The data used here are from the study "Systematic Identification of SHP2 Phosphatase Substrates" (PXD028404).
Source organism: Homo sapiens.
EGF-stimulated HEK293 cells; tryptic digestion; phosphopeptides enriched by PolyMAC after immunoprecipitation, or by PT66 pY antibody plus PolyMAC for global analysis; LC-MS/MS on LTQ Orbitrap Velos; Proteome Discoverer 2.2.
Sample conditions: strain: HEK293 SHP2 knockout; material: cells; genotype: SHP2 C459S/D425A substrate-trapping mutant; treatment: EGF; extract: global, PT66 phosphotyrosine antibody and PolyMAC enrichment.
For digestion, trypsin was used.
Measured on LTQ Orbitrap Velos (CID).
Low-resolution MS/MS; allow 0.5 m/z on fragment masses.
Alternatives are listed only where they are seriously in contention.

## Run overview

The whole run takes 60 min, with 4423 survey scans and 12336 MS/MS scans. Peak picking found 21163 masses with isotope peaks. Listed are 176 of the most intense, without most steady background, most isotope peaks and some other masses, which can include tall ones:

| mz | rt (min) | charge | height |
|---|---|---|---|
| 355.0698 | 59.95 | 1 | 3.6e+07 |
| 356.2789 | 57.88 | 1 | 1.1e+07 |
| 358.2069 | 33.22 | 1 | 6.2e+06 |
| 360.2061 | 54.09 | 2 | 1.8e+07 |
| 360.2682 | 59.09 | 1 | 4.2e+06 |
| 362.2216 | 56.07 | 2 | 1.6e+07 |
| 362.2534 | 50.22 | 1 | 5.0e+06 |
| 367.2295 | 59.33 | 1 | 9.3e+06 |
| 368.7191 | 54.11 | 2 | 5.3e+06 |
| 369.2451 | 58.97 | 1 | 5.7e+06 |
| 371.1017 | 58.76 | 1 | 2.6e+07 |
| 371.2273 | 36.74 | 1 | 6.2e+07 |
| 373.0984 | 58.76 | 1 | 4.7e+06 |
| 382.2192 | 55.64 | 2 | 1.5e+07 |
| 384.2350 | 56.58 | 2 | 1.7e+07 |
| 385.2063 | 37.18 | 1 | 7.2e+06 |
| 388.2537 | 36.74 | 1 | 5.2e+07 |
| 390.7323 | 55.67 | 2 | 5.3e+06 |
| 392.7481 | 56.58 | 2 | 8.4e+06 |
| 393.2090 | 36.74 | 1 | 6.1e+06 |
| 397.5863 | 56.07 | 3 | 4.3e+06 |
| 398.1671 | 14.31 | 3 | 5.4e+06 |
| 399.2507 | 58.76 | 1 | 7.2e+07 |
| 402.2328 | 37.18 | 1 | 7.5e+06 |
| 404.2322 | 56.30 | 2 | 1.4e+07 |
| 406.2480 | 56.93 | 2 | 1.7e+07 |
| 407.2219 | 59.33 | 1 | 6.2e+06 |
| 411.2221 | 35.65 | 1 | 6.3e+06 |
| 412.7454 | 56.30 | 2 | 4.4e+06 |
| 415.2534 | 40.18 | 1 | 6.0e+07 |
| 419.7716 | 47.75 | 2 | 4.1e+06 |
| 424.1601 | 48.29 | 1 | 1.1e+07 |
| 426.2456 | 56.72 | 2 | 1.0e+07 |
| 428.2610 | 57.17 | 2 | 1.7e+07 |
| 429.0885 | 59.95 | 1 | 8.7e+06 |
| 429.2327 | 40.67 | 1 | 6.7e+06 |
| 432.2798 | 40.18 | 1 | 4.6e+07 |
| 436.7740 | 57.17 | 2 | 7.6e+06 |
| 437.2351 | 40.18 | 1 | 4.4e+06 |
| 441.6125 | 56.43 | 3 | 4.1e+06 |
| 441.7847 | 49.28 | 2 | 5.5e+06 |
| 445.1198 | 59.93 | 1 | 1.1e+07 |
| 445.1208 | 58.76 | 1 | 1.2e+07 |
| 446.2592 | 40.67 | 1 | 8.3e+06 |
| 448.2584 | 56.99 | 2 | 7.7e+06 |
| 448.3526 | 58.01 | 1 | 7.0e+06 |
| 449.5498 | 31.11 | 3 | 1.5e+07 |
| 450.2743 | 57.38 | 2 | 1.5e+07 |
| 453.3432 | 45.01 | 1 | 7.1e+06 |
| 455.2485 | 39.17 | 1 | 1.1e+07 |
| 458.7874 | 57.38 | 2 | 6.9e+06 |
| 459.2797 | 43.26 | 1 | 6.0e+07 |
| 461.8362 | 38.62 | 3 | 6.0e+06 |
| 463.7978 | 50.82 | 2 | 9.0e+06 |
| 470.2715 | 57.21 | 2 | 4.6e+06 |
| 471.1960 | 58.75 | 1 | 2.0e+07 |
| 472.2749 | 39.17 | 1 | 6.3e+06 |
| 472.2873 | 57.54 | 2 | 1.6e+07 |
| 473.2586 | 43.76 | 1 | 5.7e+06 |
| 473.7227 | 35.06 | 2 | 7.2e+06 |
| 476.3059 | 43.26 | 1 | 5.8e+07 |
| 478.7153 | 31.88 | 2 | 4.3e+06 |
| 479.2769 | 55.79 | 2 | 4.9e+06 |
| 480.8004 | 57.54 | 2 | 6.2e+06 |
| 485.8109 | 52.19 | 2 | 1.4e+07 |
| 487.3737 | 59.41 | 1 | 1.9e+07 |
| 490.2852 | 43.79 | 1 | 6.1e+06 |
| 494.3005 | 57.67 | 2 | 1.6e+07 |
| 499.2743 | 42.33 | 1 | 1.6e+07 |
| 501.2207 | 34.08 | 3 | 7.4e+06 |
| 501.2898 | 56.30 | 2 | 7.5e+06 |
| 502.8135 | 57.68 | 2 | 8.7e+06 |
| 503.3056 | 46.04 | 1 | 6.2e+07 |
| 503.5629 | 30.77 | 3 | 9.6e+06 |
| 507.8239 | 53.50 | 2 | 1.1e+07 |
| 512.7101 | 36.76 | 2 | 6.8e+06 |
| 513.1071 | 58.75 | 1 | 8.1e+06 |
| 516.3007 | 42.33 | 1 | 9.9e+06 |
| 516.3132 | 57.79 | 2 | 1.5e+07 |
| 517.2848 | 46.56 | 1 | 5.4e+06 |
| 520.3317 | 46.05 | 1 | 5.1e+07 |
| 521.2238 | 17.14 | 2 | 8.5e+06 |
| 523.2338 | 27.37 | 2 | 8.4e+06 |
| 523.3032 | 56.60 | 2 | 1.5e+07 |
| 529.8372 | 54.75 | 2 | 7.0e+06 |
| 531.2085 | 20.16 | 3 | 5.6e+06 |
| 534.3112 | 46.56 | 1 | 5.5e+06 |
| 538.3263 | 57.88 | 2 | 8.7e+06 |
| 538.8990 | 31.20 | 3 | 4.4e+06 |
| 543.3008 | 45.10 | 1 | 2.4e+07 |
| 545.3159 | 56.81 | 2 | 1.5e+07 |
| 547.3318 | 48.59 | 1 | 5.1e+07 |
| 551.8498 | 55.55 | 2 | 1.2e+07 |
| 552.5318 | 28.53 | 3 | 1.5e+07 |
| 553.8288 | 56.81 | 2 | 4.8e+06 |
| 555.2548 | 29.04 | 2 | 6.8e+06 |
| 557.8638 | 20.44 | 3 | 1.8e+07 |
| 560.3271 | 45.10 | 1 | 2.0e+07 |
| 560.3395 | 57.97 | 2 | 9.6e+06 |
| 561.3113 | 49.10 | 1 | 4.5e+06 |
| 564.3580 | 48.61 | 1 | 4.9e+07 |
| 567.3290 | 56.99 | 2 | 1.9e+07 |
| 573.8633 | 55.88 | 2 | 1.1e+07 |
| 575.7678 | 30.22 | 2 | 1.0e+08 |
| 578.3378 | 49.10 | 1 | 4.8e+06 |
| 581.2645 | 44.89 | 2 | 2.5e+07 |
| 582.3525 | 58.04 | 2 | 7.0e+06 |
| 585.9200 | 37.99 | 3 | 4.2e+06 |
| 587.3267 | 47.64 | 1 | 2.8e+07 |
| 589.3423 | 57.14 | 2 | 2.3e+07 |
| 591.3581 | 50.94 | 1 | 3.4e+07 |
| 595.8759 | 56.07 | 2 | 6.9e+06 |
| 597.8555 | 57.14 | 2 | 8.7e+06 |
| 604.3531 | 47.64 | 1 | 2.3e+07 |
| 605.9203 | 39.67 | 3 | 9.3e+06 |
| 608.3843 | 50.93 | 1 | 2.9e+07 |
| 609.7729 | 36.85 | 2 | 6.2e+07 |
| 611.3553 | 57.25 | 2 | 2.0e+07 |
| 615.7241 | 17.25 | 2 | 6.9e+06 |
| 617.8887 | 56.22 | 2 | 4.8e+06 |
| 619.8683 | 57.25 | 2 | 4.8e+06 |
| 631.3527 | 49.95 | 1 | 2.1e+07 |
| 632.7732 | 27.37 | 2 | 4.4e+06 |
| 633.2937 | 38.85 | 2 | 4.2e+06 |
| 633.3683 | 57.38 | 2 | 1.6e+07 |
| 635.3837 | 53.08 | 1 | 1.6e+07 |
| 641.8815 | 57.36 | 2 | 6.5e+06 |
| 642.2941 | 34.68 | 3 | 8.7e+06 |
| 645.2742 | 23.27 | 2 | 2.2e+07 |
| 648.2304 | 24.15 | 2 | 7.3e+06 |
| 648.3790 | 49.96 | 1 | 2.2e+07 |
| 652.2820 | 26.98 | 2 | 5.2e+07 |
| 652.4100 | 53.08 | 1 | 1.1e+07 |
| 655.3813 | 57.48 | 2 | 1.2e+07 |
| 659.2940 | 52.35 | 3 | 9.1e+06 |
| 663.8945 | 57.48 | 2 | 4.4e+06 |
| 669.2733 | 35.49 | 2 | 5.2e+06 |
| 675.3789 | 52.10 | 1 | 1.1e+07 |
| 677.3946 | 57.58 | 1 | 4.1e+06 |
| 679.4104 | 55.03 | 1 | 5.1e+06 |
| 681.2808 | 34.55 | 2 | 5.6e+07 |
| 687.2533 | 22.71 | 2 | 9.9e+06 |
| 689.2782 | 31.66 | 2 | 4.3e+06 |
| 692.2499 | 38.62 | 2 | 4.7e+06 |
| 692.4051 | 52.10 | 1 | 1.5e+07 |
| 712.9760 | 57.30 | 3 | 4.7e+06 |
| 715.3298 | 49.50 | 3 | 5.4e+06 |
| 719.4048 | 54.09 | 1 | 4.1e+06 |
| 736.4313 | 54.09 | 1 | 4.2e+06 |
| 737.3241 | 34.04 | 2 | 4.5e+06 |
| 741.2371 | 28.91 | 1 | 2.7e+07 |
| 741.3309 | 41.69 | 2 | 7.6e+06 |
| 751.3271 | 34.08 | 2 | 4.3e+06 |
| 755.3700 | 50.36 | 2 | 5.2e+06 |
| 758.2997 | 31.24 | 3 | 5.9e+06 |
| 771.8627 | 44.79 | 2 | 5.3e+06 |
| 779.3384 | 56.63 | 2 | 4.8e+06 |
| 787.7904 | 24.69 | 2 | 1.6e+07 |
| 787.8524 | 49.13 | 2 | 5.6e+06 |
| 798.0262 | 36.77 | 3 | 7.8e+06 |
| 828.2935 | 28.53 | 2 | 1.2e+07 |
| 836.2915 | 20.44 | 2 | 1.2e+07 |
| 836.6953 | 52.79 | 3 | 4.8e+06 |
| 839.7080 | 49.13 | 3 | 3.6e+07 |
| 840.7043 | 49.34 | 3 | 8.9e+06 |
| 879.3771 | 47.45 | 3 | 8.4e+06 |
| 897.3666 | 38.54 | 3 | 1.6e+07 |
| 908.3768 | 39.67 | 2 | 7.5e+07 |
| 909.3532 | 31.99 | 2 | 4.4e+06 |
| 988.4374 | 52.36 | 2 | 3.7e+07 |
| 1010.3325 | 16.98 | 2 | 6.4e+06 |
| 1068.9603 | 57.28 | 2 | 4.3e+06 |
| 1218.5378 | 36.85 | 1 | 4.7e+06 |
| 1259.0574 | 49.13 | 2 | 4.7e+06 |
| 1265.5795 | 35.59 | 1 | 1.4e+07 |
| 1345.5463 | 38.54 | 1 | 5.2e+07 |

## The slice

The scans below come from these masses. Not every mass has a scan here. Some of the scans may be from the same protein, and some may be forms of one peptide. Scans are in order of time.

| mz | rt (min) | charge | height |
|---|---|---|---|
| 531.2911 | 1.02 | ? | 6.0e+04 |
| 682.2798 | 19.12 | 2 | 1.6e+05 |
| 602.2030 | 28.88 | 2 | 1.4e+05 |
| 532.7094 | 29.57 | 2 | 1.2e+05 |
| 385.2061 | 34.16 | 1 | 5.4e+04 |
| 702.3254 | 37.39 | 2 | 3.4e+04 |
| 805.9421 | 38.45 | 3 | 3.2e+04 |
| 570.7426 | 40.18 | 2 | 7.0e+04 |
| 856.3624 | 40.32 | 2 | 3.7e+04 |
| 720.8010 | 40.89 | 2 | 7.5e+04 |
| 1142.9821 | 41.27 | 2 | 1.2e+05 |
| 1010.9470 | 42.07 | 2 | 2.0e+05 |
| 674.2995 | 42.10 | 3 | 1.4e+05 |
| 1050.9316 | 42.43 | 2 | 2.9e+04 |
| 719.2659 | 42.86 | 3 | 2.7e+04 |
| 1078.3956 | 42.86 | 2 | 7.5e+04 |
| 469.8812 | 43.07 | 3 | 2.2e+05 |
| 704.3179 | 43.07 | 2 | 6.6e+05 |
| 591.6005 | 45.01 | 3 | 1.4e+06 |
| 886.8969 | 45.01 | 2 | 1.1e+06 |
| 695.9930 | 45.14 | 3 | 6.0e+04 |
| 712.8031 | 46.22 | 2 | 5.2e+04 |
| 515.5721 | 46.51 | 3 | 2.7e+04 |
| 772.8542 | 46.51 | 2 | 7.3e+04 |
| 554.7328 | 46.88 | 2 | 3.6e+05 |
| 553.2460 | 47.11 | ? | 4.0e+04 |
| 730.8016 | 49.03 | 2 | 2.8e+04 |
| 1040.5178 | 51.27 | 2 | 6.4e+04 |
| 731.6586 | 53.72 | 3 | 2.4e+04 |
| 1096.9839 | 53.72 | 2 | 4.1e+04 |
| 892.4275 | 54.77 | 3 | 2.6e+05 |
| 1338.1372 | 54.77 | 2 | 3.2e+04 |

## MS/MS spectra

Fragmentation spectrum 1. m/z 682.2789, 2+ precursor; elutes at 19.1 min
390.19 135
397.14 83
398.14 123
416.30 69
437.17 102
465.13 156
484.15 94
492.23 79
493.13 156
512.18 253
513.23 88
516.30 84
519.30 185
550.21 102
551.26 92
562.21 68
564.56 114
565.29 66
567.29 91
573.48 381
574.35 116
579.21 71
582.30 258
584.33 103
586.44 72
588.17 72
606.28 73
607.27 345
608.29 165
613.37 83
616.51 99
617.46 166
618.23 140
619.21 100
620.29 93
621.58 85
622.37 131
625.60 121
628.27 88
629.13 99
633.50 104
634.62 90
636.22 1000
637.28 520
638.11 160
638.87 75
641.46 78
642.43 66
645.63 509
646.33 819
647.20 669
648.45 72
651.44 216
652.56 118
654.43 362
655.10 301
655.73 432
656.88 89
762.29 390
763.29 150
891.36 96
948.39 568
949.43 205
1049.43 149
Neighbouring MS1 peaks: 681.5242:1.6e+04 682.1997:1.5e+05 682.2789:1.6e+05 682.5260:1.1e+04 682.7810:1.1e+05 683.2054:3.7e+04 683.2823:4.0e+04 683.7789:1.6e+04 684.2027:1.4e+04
Explained peaks: 390.19 (y3+ +SQR) | 519.30 (y4+ +E) | 762.29 (y5+ +Y[+79.9663]) | 891.36 (y6+ +E) | 948.39 (y7+ +G) | 1049.43 (y8+ +T) | 582.30 (y9++ +N) | 416.30 (b4+) | 398.14 (b4-H2O+) | 584.33 (b6-H2O+) | 763.29 (y5+ 13C) | 949.43 (y7+ 13C)
Rank 1: LSNTGEY[+79.9663]ESQR
Confidence in the match: 99%
Other contenders: nothing close

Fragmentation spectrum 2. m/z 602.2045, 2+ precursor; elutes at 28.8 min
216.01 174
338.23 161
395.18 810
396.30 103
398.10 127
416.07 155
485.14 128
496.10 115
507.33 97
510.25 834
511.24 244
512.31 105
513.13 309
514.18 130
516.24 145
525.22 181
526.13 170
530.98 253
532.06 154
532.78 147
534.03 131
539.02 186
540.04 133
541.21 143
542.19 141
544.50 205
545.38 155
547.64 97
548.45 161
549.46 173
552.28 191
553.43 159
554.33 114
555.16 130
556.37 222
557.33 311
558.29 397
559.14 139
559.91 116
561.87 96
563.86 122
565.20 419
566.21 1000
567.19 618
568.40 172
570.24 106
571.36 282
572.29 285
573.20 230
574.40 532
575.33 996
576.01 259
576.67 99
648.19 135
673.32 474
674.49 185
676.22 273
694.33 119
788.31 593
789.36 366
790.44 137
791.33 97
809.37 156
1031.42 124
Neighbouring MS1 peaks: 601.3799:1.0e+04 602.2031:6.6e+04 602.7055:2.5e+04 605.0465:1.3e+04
Explained peaks: 338.23 (y2+ +YR) | 395.18 (y3+ +G) | 510.25 (y4+ +D) | 673.32 (y5+ +Y) | 788.31 (y6+ +D) | 1031.42 (y7+ +Y[+79.9663]) | 516.24 (y7++) | 416.07 (b3+ +DGY[+79.9663]) | 398.10 (b3-H2O+) | 513.13 (b4-H2O+) | 676.22 (b5-H2O+) | 396.30 (y3+ 13C) | 511.24 (y4+ 13C) | 514.18 (b4-H2O+ 13C) | 674.49 (y5+ 13C) | 789.36 (y6+ 13C)
Rank 1: DGY[+79.9663]DYDGYR
Confidence in the match: 99%
Other contenders: nothing close

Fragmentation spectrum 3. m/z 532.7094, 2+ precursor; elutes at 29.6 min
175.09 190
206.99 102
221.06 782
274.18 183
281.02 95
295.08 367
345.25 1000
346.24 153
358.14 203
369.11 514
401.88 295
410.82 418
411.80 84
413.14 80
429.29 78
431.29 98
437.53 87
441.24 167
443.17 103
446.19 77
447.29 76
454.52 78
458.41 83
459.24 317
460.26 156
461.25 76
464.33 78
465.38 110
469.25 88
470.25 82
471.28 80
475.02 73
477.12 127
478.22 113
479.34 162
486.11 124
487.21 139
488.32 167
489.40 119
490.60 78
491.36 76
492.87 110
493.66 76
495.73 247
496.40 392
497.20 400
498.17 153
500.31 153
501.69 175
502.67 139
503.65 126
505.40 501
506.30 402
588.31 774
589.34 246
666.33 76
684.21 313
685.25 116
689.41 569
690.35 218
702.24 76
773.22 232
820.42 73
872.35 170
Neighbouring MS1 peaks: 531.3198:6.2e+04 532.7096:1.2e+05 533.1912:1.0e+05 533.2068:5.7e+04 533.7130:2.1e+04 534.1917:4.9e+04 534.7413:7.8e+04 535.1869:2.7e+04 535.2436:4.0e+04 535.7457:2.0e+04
Explained peaks: 175.09 (y1+ +R) | 274.18 (y2+ +V) | 345.25 (y3+ +A) | 588.31 (y4+ +Y[+79.9663]) | 295.08 (y4++) | 689.41 (y5+ +T) | 820.42 (y6+ +M) | 410.82 (y6++) | 477.12 (b4+) | 358.14 (b3-H2O+) | 702.24 (b5-H2O+) | 773.22 (b6-H2O+) | 872.35 (b7-H2O+) | 459.24 (b4-H2O+ or y7-H2O++) | 589.34 (y4+ 13C) | 690.35 (y5+ 13C)
Rank 1: EDMTY[+79.9663]AVR
Confidence in the match: 99%
Other contenders: nothing close

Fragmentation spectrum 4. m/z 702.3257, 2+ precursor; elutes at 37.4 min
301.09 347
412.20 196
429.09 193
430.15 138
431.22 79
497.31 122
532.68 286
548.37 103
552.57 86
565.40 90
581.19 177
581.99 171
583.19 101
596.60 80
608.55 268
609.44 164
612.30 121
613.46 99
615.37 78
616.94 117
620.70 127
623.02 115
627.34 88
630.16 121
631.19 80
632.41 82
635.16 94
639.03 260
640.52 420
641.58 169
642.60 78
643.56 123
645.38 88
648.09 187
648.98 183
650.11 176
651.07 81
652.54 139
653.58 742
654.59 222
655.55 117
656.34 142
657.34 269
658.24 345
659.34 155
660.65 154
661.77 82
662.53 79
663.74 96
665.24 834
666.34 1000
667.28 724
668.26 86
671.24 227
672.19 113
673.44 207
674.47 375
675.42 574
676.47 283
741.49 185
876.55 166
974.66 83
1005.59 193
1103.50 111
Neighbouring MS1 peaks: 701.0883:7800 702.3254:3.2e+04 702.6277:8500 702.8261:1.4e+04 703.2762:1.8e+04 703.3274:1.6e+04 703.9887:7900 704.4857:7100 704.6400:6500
Explained peaks: 301.09 (y3+ +PGK) | 741.49 (y7+) | 1103.50 (b10+) | 412.20 (y4-H2O+) | 627.34 (y6-NH3+) | 565.40 (b6-H3PO4+) | 876.55 (b9-H3PO4+) | 1005.59 (b10-H3PO4+) | 653.58 (precursor-H3PO4++)
Rank 1: LEGPVS[+79.9663]PDVEPGK
Confidence in the match: 99%
Other contenders: nothing close

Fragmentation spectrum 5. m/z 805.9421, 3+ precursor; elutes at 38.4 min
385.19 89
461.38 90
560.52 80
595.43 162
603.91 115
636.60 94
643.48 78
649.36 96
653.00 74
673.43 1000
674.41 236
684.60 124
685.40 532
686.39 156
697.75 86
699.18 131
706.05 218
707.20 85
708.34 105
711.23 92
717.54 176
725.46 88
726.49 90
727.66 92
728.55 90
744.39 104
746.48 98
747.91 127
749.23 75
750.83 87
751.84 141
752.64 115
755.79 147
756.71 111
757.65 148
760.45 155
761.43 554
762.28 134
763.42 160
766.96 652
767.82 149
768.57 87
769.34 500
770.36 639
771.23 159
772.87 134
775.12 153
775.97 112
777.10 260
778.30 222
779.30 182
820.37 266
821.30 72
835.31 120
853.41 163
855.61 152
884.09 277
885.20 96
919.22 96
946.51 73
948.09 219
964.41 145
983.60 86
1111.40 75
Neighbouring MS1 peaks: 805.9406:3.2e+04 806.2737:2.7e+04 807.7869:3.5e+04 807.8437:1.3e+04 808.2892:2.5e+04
Explained peaks: 763.42 (y5+) | 820.37 (y6+ +G) | 653.00 (y10++) | 717.54 (y11++ +E) | 855.61 (y13++ +FE) | 884.09 (y14++ +G) | 948.09 (y16++ +GA) | 649.36 (b6+) | 853.41 (b8+ +GF) | 1111.40 (b10+ +EE) | 747.91 (b13++ +S[+79.9663]SE) | 964.41 (b9-H2O+) | 749.23 (b14-H3PO4++) | 821.30 (y6+ 13C)
Rank 1: FEDEGAGFEES[+79.9663]SETGDY[+79.9663]EEK with an M+1 precursor
Confidence in the match: 60%
Other contenders: FEDEGAGFEESS[+79.9663]ETGDY[+79.9663]EEK with an M+1 precursor, probability 25%
The doubt is over which residue is modified.

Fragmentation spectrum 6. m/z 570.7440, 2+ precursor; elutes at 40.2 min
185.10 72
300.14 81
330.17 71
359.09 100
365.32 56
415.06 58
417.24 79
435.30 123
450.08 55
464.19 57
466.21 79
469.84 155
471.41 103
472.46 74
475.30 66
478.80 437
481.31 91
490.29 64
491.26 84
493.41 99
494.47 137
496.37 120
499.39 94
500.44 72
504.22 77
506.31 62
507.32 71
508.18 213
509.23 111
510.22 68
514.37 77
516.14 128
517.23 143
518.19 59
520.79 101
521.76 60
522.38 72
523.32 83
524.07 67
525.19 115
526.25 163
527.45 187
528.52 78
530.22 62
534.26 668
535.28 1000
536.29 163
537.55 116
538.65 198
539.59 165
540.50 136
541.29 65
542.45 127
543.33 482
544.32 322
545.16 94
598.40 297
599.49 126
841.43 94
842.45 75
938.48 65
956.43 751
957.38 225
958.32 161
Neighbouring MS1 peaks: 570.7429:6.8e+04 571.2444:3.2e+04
Explained peaks: 435.30 (y3+ +M[+15.9949]LR) | 598.40 (y4+ +Y) | 841.43 (y5+ +Y[+79.9663]) | 956.43 (y6+ +D) | 478.80 (y6++) | 535.28 (y7++ +L) | 185.10 (b2+ +AL) | 300.14 (b3+ +D) | 543.33 (b4+ +Y[+79.9663]) | 417.24 (y3-H2O+) | 525.19 (b4-H2O+) | 599.49 (y4+ 13C) | 957.38 (y6+ 13C)
Rank 1: ALDY[+79.9663]YM[+15.9949]LR
Confidence in the match: 99%
Other contenders: nothing close

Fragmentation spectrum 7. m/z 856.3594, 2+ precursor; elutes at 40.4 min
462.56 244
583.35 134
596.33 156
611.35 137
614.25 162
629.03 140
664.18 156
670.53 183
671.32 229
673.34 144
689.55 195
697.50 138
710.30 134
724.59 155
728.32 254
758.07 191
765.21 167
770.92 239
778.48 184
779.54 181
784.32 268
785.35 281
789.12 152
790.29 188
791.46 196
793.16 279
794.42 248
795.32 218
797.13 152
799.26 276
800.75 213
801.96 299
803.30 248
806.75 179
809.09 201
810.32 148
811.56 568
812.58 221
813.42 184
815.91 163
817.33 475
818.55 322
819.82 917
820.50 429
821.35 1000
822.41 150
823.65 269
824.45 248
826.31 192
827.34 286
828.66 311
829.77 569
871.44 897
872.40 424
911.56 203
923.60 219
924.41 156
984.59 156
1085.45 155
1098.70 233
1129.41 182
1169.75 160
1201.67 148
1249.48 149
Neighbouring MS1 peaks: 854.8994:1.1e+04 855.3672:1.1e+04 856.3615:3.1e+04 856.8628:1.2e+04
Explained peaks: 583.35 (y5+) | 670.53 (y6+ +S) | 784.32 (y7+ +N) | 871.44 (y8+ +S) | 984.59 (y9+ +I) | 1098.70 (y10+ +N) | 614.25 (b5+) | 728.32 (b6+ +N) | 1129.41 (b10+) | 596.33 (b5-H2O+) | 710.30 (b6-H2O+) | 872.40 (y8+ 13C)
Rank 1: [-17.0265]-QTSAY[+79.9663]NISNSSTFTK
Confidence in the match: 90%
Other contenders: [-17.0265]-QTS[+79.9663]AYNISNSSTFTK, probability 5%
The doubt is over which residue is modified.

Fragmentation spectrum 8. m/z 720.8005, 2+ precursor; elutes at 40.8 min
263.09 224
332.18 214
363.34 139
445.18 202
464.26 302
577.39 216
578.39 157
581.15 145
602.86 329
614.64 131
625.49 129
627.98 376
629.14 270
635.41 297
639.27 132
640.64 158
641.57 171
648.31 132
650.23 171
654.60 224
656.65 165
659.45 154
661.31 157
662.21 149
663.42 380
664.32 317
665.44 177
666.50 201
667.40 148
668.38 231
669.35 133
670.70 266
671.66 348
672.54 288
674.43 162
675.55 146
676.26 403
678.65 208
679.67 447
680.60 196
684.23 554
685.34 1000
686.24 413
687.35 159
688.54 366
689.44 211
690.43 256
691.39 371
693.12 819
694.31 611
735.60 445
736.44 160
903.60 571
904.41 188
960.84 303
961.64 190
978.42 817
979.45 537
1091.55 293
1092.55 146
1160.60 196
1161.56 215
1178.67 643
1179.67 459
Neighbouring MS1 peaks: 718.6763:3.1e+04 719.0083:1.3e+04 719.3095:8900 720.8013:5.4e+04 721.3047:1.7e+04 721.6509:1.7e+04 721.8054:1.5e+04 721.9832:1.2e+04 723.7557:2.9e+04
Explained peaks: 363.34 (y3+ +SEK) | 464.26 (y4+ +T) | 577.39 (y5+ +L) | 735.60 (y7+ +AS) | 978.42 (y8+ +Y[+79.9663]) | 1091.55 (y9+ +L) | 1178.67 (y10+ +S) | 663.42 (y11++ +M[+15.9949]) | 263.09 (b2+ +DM[+15.9949]) | 1160.60 (y10-H2O+) | 1161.56 (y10-NH3+) | 332.18 (b3-H2O+) | 445.18 (b4-H2O+) | 736.44 (y7+ 13C) | 979.45 (y8+ 13C) | 1092.55 (y9+ 13C) | 1179.67 (y10+ 13C)
Rank 1: DM[+15.9949]SLY[+79.9663]ASLTSEK
Confidence in the match: 99%
Other contenders: nothing close

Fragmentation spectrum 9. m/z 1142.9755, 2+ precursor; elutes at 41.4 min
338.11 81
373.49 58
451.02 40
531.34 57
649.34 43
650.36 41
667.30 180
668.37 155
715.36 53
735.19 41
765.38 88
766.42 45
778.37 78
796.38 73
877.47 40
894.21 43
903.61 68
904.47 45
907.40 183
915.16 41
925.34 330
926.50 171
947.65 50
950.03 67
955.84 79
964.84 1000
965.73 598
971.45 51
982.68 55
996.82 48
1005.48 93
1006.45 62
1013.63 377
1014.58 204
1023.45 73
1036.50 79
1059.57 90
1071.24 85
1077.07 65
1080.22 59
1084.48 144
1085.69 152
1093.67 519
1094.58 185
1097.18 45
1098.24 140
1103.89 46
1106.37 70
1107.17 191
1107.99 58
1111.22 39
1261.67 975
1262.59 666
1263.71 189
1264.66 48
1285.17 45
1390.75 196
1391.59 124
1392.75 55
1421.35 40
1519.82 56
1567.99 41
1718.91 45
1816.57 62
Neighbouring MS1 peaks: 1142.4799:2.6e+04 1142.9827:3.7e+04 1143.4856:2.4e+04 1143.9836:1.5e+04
Explained peaks: 531.34 (y5+) | 715.36 (y7+ +AI) | 903.61 (y9+ +ST) | 1262.59 (y12+ +PC[+58.0055]T) | 1816.57 (y16+) | 1013.63 (y18++ +PL) | 765.38 (b6+) | 894.21 (b7+ +E) | 1023.45 (b8+ +E) | 1718.91 (y16-H3PO4+) | 964.84 (y18-H3PO4++) | 338.11 (b3-H2O+) | 451.02 (b4-H2O+) | 667.30 (b6-H3PO4+) | 796.38 (b7-H3PO4+) | 925.34 (b8-H3PO4+) | 1005.48 (b8-H2O+) | 1093.67 (precursor-H3PO4++) | 766.42 (b6+ 13C) | 904.47 (y9+ 13C) | 926.50 (b8-H3PO4+ 13C) | 1006.45 (b8-H2O+ 13C) | 1263.71 (y12+ 13C)
Rank 1: EEPLS[+79.9663]EEEPC[+58.0055]TSTAIASPEK
Confidence in the match: 90%
Other contenders: nothing close

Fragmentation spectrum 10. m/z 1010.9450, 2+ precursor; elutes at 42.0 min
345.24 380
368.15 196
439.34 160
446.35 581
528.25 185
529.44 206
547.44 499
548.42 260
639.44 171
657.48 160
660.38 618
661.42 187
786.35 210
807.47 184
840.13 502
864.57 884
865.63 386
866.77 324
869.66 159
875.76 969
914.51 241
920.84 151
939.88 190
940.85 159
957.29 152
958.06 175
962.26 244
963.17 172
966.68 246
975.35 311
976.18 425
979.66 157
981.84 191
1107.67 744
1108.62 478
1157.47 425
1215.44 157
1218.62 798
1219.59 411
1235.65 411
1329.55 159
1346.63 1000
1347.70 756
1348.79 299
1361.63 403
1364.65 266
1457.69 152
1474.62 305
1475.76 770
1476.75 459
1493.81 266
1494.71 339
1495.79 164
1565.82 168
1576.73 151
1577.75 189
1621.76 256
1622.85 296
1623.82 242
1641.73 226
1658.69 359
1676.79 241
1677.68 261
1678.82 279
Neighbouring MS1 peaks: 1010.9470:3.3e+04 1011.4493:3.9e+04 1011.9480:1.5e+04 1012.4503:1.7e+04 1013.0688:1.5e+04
Explained peaks: 345.24 (y3+ +PTK) | 446.35 (y4+ +T) | 547.44 (y5+ +T) | 660.38 (y6+ +L) | 807.47 (y7+ +F) | 864.57 (y8+ +G) | 1107.67 (y9+ +Y[+79.9663]) | 1235.65 (y10+ +Q) | 1364.65 (y11+ +E) | 1493.81 (y12+ +E) | 1621.76 (y14+ +GA) | 1678.82 (y15+ +G) | 840.13 (y15++) | 875.76 (y16++ +A) | 528.25 (b7+) | 657.48 (b8+ +E) | 786.35 (b9+ +E) | 914.51 (b10+ +Q) | 1157.47 (b11+ +Y[+79.9663]) | 1361.63 (b13+ +GF) | 1474.62 (b14+ +L) | 1676.79 (b16+ +TT) | 529.44 (y5-H2O+) | 966.68 (y18-H2O++) | 439.34 (b6-H2O+) | 639.44 (b8-H2O+) | 1457.69 (b14-NH3+) | 661.42 (y6+ 13C) | 865.63 (y8+ 13C) | 1108.62 (y9+ 13C) | 1622.85 (y14+ 13C) | 1677.68 (b16+ 13C)
Rank 1: AAEAGGAEEQY[+79.9663]GFLTTPTK
Confidence in the match: 99%
Other contenders: nothing close

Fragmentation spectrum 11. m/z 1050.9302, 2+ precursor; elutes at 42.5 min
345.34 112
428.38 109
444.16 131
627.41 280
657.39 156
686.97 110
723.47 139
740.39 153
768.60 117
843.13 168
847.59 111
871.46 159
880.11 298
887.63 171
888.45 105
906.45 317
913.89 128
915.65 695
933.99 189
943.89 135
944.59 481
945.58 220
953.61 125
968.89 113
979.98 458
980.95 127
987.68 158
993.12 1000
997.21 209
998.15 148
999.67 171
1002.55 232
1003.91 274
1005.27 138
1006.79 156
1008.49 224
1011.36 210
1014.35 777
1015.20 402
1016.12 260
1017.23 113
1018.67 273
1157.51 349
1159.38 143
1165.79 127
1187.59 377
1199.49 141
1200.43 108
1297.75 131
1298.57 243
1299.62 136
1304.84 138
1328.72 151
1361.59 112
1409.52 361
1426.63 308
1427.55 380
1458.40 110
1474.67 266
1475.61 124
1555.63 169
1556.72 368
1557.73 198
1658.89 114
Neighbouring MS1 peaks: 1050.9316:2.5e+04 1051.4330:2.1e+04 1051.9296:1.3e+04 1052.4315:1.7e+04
Relative to scan 10, this peptide measures about 79.97 Da heavier. Recurring here: scan 10's b8+, b11+, b13+, b14+ and y3+. Shifted by that mass: that scan's y5+ to 627.41, y6+ to 740.39, y7+ to 887.63, y8+ to 944.59, y9+ to 1187.59.
Explained peaks: 345.34 (y3+ +PTK) | 627.41 (y5+ +TT[+79.9663]) | 740.39 (y6+ +L) | 887.63 (y7+ +F) | 944.59 (y8+ +G) | 1187.59 (y9+ +Y[+79.9663]) | 880.11 (y15++) | 915.65 (y16++ +A) | 979.98 (y17++ +E) | 657.39 (b8+) | 1157.51 (b11+ +EQY[+79.9663]) | 1361.59 (b13+ +GF) | 1474.67 (b14+ +L) | 428.38 (y4-H3PO4+) | 723.47 (y6-NH3+) | 1298.57 (y10-NH3+) | 1556.72 (y12-NH3+) | 906.45 (y16-H2O++) | 888.45 (y7+ 13C) | 945.58 (y8+ 13C) | 1299.62 (y10-NH3+ 13C) | 1475.61 (b14+ 13C)
Rank 1: AAEAGGAEEQY[+79.9663]GFLTT[+79.9663]PTK
Confidence in the match: 80%
Other contenders: AAEAGGAEEQY[+79.9663]GFLT[+79.9663]TPTK, probability 10%
The doubt is over which residue is modified.

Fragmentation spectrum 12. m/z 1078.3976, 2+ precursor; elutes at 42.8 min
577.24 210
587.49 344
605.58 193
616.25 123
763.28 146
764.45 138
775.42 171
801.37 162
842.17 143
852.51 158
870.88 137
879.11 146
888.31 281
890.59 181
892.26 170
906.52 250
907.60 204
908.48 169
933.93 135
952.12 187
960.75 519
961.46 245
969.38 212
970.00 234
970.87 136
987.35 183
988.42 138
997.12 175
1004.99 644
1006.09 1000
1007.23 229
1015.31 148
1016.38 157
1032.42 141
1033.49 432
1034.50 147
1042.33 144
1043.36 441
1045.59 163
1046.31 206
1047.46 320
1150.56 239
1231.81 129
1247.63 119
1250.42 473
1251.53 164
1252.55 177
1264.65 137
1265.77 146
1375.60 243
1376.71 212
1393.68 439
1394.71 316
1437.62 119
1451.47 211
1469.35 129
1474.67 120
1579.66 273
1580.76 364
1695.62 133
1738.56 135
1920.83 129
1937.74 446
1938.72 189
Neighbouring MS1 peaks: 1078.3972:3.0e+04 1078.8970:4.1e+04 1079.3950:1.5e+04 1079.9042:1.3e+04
Explained peaks: 577.24 (y4+) | 763.28 (y6+ +GE) | 892.26 (y7+ +E) | 1250.42 (y10+ +DEN) | 906.52 (b9+) | 1150.56 (b11+ +DE) | 1264.65 (b12+ +N) | 1393.68 (b13+ +E) | 1579.66 (b15+ +GE) | 1937.74 (b17+ +DY[+79.9663]) | 587.49 (b6-H2O+) | 1247.63 (b12-NH3+) | 1375.60 (b13-H2O+) | 1251.53 (y10+ 13C) | 1376.71 (b13-H2O+ 13C) | 1394.71 (b13+ 13C) | 1938.72 (b17+ 13C)
Rank 1: YAALSVDGEDENEGEDY[+79.9663]AE
Confidence in the match: 90%
Other contenders: nothing close

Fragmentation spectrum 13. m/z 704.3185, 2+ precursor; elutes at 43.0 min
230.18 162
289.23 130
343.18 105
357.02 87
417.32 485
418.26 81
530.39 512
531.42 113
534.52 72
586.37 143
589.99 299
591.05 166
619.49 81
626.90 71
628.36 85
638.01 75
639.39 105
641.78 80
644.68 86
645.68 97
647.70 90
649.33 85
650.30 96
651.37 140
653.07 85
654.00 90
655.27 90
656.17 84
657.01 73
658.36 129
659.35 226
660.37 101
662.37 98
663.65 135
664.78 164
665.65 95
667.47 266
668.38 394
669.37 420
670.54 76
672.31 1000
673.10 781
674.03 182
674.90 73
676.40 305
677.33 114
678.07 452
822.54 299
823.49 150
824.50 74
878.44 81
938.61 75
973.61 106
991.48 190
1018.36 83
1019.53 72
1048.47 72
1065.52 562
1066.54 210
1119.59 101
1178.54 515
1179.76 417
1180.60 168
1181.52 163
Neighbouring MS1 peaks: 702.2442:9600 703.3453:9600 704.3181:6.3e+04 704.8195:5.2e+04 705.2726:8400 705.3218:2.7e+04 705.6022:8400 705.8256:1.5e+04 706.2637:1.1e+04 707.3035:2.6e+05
Explained peaks: 289.23 (y2+ +NR) | 417.32 (y3+ +Q) | 530.39 (y4+ +L) | 822.54 (y6+ +EY) | 1065.52 (y7+ +Y[+79.9663]) | 1178.54 (y8+ +L) | 589.99 (y8++) | 654.00 (y9++ +Q) | 230.18 (b2+ +TQ) | 343.18 (b3+ +L) | 586.37 (b4+ +Y[+79.9663]) | 878.44 (b6+ +EY) | 991.48 (b7+ +L) | 1119.59 (b8+ +Q) | 676.40 (y5-NH3+) | 1048.47 (y7-NH3+) | 418.26 (y3+ 13C) | 531.42 (y4+ 13C) | 677.33 (y5-NH3+ 13C) | 823.49 (y6+ 13C) | 1066.54 (y7+ 13C)
Rank 1: TQLY[+79.9663]EYLQNR
Confidence in the match: 99%
Other contenders: nothing close

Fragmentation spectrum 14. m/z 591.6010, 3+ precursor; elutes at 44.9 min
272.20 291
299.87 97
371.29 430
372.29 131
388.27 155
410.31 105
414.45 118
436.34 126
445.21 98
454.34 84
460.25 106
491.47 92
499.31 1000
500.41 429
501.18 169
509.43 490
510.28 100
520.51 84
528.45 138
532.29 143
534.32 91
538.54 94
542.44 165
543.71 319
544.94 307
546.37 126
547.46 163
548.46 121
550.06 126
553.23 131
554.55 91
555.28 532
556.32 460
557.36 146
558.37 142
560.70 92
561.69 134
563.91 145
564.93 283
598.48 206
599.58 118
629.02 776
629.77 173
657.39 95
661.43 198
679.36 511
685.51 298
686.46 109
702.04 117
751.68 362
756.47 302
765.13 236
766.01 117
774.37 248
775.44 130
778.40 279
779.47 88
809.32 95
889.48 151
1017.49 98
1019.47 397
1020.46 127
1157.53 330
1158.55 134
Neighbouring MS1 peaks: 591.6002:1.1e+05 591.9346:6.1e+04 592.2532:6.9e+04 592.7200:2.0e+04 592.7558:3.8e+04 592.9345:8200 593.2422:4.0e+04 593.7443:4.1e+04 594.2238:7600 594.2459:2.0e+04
Explained peaks: 272.20 (y2+ +PR) | 371.29 (y3+ +V) | 499.31 (y4+ +Q) | 598.48 (y5+ +V) | 299.87 (y5++) | 685.51 (y6+ +S) | 756.47 (y7+ +A) | 564.93 (y9++ +EY[+79.9663]) | 774.37 (b7+) | 1017.49 (b8+ +Y[+79.9663]) | 509.43 (b8++) | 702.04 (b12++) | 751.68 (b13++ +V) | 629.02 (b11-H2O++) | 372.29 (y3+ 13C) | 686.46 (y6+ 13C) | 775.44 (b7+ 13C)
Rank 1: PEPSFSEY[+79.9663]ASVQVPR
Confidence in the match: 90%
Other contenders: EKLEVRNM[+15.9949]QEEGS[+79.9663]K, probability 5%
More than one sequence is compatible with the scan.

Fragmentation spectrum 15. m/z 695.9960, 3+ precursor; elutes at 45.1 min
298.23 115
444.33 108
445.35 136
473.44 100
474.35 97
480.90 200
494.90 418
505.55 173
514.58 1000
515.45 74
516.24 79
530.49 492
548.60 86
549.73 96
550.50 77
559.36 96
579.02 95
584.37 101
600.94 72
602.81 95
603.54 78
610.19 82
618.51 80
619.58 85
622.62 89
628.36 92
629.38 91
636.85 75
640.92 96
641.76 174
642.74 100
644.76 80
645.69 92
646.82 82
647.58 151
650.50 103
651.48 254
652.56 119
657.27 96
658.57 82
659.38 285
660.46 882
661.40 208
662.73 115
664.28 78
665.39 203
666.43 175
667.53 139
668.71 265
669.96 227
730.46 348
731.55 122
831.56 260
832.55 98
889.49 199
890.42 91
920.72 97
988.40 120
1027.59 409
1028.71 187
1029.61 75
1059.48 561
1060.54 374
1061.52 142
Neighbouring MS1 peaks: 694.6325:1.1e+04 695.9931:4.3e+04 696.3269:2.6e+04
Explained peaks: 444.33 (y4+) | 559.36 (y5+ +D) | 730.46 (y7+ +GN) | 831.56 (y8+ +T) | 1027.59 (y10+ +PV) | 514.58 (y10++) | 889.49 (b7+) | 988.40 (b8+ +V) | 494.90 (b8++) | 1059.48 (b9+ +A) | 530.49 (b9++) | 579.02 (b10++ +P) | 628.36 (b11++ +V) | 669.96 (b12-H2O++) | 731.55 (y7+ 13C) | 832.55 (y8+ 13C) | 890.42 (b7+ 13C) | 1028.71 (y10+ 13C) | 1060.54 (b9+ 13C)
Rank 1: PSSINY[+79.9663]M[+15.9949]VAPVTGNDVGIR
Confidence in the match: 45%
Other contenders: PS[+79.9663]SINYM[+15.9949]VAPVTGNDVGIR, probability 20%; PSS[+79.9663]INYM[+15.9949]VAPVTGNDVGIR, probability 20%
The doubt is over which residue is modified.

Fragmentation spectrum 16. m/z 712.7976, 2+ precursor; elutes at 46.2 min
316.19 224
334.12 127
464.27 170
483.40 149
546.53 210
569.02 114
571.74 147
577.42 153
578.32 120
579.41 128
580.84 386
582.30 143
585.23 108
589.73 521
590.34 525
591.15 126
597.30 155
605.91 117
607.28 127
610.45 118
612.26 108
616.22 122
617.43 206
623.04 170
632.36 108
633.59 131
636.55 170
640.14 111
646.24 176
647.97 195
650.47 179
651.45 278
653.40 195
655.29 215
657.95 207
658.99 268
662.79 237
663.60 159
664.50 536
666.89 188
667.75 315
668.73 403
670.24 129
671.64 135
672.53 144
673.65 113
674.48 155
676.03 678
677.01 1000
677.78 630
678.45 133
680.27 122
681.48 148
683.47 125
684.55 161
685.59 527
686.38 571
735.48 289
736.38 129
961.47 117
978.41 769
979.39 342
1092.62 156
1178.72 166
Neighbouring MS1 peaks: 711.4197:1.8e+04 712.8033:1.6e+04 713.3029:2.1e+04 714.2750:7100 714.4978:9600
Against scan 8, this peptide measures about 16.01 Da lighter. Shared peaks include that scan's y4+, y5+, y7+, y8+ and y10+.
Explained peaks: 464.27 (y4+) | 577.42 (y5+ +L) | 664.50 (y6+ +S) | 735.48 (y7+ +A) | 978.41 (y8+ +Y[+79.9663]) | 546.53 (y9++ +L) | 1178.72 (y10+ +S) | 589.73 (y10++) | 334.12 (b3+ +DMS) | 961.47 (b8+) | 316.19 (b3-H2O+) | 736.38 (y7+ 13C) | 979.39 (y8+ 13C)
Rank 1: DMSLY[+79.9663]ASLTSEK
Confidence in the match: 80%
Other contenders: DMSLYAS[+79.9663]LTSEK, probability 10%
The doubt is over which residue is modified.

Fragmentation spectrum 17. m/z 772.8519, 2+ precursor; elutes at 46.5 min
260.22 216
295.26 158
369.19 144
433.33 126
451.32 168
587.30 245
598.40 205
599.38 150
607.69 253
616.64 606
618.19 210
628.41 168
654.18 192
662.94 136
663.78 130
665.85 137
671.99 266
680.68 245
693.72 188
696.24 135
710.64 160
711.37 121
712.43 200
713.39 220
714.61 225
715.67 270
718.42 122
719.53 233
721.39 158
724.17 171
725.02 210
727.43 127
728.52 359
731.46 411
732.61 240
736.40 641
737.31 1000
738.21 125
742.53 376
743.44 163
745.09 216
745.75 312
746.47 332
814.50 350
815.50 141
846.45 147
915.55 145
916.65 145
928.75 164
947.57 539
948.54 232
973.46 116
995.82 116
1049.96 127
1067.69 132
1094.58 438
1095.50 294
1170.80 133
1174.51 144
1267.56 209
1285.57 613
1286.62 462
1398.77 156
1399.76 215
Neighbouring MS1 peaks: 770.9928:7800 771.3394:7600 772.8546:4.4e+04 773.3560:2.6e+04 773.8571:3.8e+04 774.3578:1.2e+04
Explained peaks: 260.22 (y2+ +IK) | 731.46 (y5+ +LY[+79.9663]D) | 846.45 (y6+ +D) | 947.57 (y7+ +T) | 1094.58 (y8+ +F) | 616.64 (y9++ +H) | 737.31 (y11++ +LE) | 451.32 (b4+) | 598.40 (b5+ +F) | 814.50 (b7+ +TD) | 1285.57 (b10+ +LY[+79.9663]D) | 1398.77 (b11+ +I) | 713.39 (y5-H2O+) | 433.33 (b4-H2O+) | 1267.56 (b10-H2O+) | 732.61 (y5+ 13C) | 815.50 (b7+ 13C) | 948.54 (y7+ 13C) | 1095.50 (y8+ 13C) | 1286.62 (b10+ 13C)
Rank 1: ALEHFTDLY[+79.9663]DIK
Confidence in the match: 99%
Other contenders: nothing close

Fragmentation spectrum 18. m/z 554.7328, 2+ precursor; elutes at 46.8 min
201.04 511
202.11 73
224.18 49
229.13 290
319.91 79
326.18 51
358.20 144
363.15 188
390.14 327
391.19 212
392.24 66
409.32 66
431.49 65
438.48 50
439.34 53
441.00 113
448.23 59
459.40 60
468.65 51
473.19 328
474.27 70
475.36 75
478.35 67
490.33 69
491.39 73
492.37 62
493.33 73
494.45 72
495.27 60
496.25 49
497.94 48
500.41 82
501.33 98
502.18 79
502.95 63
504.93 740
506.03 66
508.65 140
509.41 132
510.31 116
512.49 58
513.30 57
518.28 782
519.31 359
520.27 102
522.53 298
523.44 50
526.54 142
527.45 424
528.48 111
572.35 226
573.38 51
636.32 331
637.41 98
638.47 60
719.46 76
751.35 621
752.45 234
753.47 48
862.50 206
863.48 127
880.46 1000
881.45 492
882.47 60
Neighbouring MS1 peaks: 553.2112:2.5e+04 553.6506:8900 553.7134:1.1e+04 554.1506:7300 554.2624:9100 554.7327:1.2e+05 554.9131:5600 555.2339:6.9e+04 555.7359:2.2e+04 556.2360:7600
Explained peaks: 390.14 (y2+ +Y[+79.9663]K) | 636.32 (y4+ +VF) | 751.35 (y5+ +D) | 880.46 (y6+ +E) | 441.00 (y6++) | 229.13 (b2+ +DI) | 358.20 (b3+ +E) | 473.19 (b4+ +D) | 572.35 (b5+ +V) | 719.46 (b6+ +F) | 201.04 (a2+) | 474.27 (b4+ 13C) | 573.38 (b5+ 13C) | 637.41 (y4+ 13C) | 752.45 (y5+ 13C) | 881.45 (y6+ 13C)
Rank 1: DIEDVFY[+79.9663]K
Confidence in the match: 99%
Other contenders: nothing close

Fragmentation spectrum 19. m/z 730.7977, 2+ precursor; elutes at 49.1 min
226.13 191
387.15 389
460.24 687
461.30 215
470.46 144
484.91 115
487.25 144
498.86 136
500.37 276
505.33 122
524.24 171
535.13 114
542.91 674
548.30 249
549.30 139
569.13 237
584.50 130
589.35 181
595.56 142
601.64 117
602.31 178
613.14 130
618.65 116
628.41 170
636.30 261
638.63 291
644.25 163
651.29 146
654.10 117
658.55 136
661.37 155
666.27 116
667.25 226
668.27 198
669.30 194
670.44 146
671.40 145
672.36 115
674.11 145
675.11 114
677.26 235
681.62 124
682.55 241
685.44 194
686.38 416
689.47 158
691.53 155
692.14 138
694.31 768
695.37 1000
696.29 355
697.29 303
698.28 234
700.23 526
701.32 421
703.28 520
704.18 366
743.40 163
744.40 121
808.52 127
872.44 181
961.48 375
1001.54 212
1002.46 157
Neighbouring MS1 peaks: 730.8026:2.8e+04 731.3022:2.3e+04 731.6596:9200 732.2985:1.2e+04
Explained peaks: 460.24 (y4+) | 589.35 (y5+ +E) | 961.48 (y7+ +Y[+79.9663]E) | 387.15 (b3+ +[-17.0265]-QFQ) | 500.37 (b4+ +L) | 743.40 (b5+ +Y[+79.9663]) | 872.44 (b6+ +E) | 1001.54 (b7+ +E) | 461.30 (y4+ 13C) | 1002.46 (b7+ 13C)
Rank 1: [-17.0265]-QFQLY[+79.9663]EEPDTK
Confidence in the match: 99%
Other contenders: nothing close

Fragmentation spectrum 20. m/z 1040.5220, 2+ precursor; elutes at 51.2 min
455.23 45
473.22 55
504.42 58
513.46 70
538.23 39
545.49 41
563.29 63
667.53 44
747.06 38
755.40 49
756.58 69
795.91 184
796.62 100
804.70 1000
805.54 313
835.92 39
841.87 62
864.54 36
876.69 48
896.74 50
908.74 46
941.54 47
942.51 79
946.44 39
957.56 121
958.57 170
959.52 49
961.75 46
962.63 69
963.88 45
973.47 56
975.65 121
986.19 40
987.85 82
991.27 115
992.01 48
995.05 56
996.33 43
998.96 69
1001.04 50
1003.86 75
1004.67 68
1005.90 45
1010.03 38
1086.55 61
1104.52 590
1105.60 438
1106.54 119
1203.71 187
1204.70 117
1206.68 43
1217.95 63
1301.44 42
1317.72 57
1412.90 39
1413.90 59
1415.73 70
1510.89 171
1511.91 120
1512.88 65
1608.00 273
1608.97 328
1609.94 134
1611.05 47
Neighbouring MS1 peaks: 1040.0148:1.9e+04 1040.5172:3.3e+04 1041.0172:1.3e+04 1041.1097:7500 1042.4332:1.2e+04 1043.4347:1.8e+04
Explained peaks: 946.44 (y7+) | 1104.52 (y9+ +GT) | 1203.71 (y10+ +V) | 1413.90 (y12+ +PL) | 1510.89 (y13+ +P) | 1608.00 (y14+ +P) | 804.70 (y14++) | 876.69 (b9+) | 975.65 (b10+ +V) | 1086.55 (y9-H2O+) | 455.23 (b5-NH3+) | 957.56 (b10-H2O+) | 958.57 (b10-NH3+) | 959.52 (b10-NH3+ 13C) | 1105.60 (y9+ 13C) | 1204.70 (y10+ 13C) | 1511.91 (y13+ 13C) | 1608.97 (y14+ 13C)
Rank 1: ATGNQPPPLVGTY[+79.9663]NTLLSR with an M+1 precursor
Confidence in the match: 35%
Other contenders: ATGNQPPPLVGTYNTLLS[+79.9663]R with an M+1 precursor, probability 25%; ATGNQPPPLVGTYNT[+79.9663]LLSR with an M+1 precursor, probability 25%; ATGNQPPPLVGT[+79.9663]YNTLLSR with an M+1 precursor, probability 5%
The doubt is over which residue is modified.

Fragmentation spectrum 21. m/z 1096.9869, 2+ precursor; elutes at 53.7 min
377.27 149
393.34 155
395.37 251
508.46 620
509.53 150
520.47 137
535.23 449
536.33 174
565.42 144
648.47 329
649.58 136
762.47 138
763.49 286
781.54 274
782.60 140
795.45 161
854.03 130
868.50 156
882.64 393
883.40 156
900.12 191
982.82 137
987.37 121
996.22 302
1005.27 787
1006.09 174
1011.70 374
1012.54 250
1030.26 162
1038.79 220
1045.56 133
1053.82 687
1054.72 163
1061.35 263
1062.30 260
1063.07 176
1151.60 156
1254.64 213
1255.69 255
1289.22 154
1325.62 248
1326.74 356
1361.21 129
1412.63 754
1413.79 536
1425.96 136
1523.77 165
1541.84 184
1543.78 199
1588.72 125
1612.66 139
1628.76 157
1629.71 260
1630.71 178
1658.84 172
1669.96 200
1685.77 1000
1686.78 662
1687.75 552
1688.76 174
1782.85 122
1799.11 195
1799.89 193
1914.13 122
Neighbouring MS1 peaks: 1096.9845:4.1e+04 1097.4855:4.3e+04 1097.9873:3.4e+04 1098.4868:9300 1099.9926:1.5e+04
Explained peaks: 377.27 (y3+ +DDK) | 535.23 (y5+ +SA) | 648.47 (y6+ +L) | 795.45 (y7+ +F) | 882.64 (y8+ +S) | 1011.70 (y9+ +E) | 1254.64 (y10+ +Y[+79.9663]) | 1325.62 (y11+ +A) | 1412.63 (y12+ +S) | 1541.84 (y13+ +E) | 1628.76 (y14+ +S) | 1685.77 (y15+ +G) | 900.12 (y16++ +I) | 1005.27 (y18++ +PL) | 1053.82 (y19++ +P) | 395.37 (b4+) | 508.46 (b5+ +I) | 565.42 (b6+ +G) | 781.54 (b8+ +SE) | 868.50 (b9+ +S) | 1658.84 (b15+) | 1523.77 (y13-H2O+) | 762.47 (y13-H2O++) | 996.22 (y18-H2O++) | 763.49 (b8-H2O+) | 509.53 (b5+ 13C) | 536.33 (y5+ 13C) | 649.58 (y6+ 13C) | 782.60 (b8+ 13C) | 1012.54 (y9+ 13C) | 1413.79 (y12+ 13C) | 1686.78 (y15+ 13C)
Rank 1: SPPLIGSESAY[+79.9663]ESFLSADDK
Confidence in the match: 99%
Other contenders: nothing close

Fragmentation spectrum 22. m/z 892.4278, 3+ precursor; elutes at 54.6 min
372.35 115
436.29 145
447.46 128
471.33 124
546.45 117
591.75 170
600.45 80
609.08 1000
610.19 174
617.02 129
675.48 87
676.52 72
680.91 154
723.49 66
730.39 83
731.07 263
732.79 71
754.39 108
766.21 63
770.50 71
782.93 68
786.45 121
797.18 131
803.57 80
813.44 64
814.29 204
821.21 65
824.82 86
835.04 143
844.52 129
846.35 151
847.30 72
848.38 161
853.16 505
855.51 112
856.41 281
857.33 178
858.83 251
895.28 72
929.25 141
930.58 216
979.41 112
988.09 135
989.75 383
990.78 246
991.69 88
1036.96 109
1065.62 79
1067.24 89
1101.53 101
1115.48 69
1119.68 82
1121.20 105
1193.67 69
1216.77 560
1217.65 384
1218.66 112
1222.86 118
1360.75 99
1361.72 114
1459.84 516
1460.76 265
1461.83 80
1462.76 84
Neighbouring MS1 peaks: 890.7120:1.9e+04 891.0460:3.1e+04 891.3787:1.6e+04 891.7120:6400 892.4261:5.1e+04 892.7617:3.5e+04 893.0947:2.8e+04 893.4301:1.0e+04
Explained peaks: 447.46 (y5+) | 546.45 (y6+ +V) | 675.48 (y7+ +E) | 803.57 (y8+ +Q) | 1119.68 (y11+ +QST) | 1216.77 (y12+ +P) | 609.08 (y12++) | 436.29 (b5+) | 989.75 (b10+) | 1360.75 (b12+ +Y[+79.9663]Q) | 680.91 (b12++) | 1459.84 (b13+ +V) | 730.39 (b13++) | 1065.62 (b19++) | 1115.48 (b20++ +V) | 1222.86 (b23++ +SGA) | 786.45 (y8-NH3+) | 990.78 (b10+ 13C) | 1217.65 (y12+ 13C) | 1460.76 (b13+ 13C)
Rank 1: PGLPAPDELVY[+79.9663]QVPQSTQEVSGAGR
Confidence in the match: 90%
Other contenders: nothing close

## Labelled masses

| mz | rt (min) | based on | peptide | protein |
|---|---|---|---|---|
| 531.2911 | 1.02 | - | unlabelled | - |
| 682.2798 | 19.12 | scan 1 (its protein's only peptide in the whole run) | LSNTGEY[+79.9663]ESQR | PNKD (rests on one peptide) |
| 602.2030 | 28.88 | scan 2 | DGY[+79.9663]DYDGYR | SRSF1 |
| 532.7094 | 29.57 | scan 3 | EDMTY[+79.9663]AVR | SRSF1 |
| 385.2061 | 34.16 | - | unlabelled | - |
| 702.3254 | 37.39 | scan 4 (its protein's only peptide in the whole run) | LEGPVS[+79.9663]PDVEPGK | KMT2D (rests on one peptide) |
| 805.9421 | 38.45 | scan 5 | FEDEGAGFEES[+79.9663]SETGDY[+79.9663]EEK with an M+1 precursor (site uncertain) | MAP1B |
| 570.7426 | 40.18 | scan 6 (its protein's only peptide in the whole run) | ALDY[+79.9663]YM[+15.9949]LR | TLN1 (rests on one peptide) |
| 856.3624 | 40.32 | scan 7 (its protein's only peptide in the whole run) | [-17.0265]-QTSAY[+79.9663]NISNSSTFTK (site uncertain) | PLXNA1 (rests on one peptide) |
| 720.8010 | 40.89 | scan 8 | DM[+15.9949]SLY[+79.9663]ASLTSEK | MAP1B |
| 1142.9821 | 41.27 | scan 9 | EEPLS[+79.9663]EEEPC[+58.0055]TSTAIASPEK | NOP58 |
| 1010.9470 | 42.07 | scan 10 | AAEAGGAEEQY[+79.9663]GFLTTPTK | MAP1B |
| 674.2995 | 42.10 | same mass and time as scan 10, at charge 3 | AAEAGGAEEQY[+79.9663]GFLTTPTK | MAP1B |
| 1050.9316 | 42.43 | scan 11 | AAEAGGAEEQY[+79.9663]GFLTT[+79.9663]PTK (site uncertain) | MAP1B |
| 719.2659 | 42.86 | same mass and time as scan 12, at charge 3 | YAALSVDGEDENEGEDY[+79.9663]AE | EIF4B |
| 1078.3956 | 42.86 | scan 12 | YAALSVDGEDENEGEDY[+79.9663]AE | EIF4B |
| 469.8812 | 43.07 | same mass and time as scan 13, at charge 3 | TQLY[+79.9663]EYLQNR | NOP58 |
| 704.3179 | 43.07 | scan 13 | TQLY[+79.9663]EYLQNR | NOP58 |
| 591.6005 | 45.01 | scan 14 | PEPSFSEY[+79.9663]ASVQVPR | SIRPA |
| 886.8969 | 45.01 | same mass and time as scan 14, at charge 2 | PEPSFSEY[+79.9663]ASVQVPR | SIRPA |
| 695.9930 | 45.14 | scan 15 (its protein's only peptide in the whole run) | PSSINY[+79.9663]M[+15.9949]VAPVTGNDVGIR (site uncertain) | SDCBP (rests on one peptide) |
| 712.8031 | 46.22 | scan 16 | DMSLY[+79.9663]ASLTSEK (site uncertain) | MAP1B |
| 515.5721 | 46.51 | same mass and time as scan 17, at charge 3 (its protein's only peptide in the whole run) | ALEHFTDLY[+79.9663]DIK | CLTC (rests on one peptide) |
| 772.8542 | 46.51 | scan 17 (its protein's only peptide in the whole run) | ALEHFTDLY[+79.9663]DIK | CLTC (rests on one peptide) |
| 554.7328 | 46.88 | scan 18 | DIEDVFY[+79.9663]K | SRSF1 |
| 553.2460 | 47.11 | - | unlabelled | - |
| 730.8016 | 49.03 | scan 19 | [-17.0265]-QFQLY[+79.9663]EEPDTK | AKAP8 |
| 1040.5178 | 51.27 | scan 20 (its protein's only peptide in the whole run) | ATGNQPPPLVGTY[+79.9663]NTLLSR with an M+1 precursor (site uncertain) | DCBLD2 (rests on one peptide) |
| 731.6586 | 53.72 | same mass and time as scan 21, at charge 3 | SPPLIGSESAY[+79.9663]ESFLSADDK | MAP1B |
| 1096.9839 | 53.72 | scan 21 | SPPLIGSESAY[+79.9663]ESFLSADDK | MAP1B |
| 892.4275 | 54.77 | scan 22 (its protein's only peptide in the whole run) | PGLPAPDELVY[+79.9663]QVPQSTQEVSGAGR | DCBLD2 (rests on one peptide) |
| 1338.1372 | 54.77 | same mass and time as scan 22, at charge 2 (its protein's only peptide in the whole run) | PGLPAPDELVY[+79.9663]QVPQSTQEVSGAGR | DCBLD2 (rests on one peptide) |

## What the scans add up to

- Scans 2, 3 and 18: 3 peptides of Serine/arginine-rich splicing factor 1 (SRSF1, Q07955). These scans cover residues 31-38, 75-83 and 166-173 of its 248 residues.
- Scans 5, 8, 10, 11, 16 and 21: 4 peptides of Microtubule-associated protein 1B (MAP1B, P46821). These scans cover residues 926-945, 1052-1070, 1400-1419 and 1758-1769 of its 2468 residues.
- Scans 9 and 13: 2 peptides of Nucleolar protein 58 (NOP58, Q9Y2X3). These scans cover residues 269-278 and 498-517 of its 529 residues.
- Scans 20 and 22: 2 peptides of Discoidin, CUB and LCCL domain-containing protein 2 (DCBLD2, Q96PD2). These scans cover residues 703-721 and 740-764 of its 775 residues.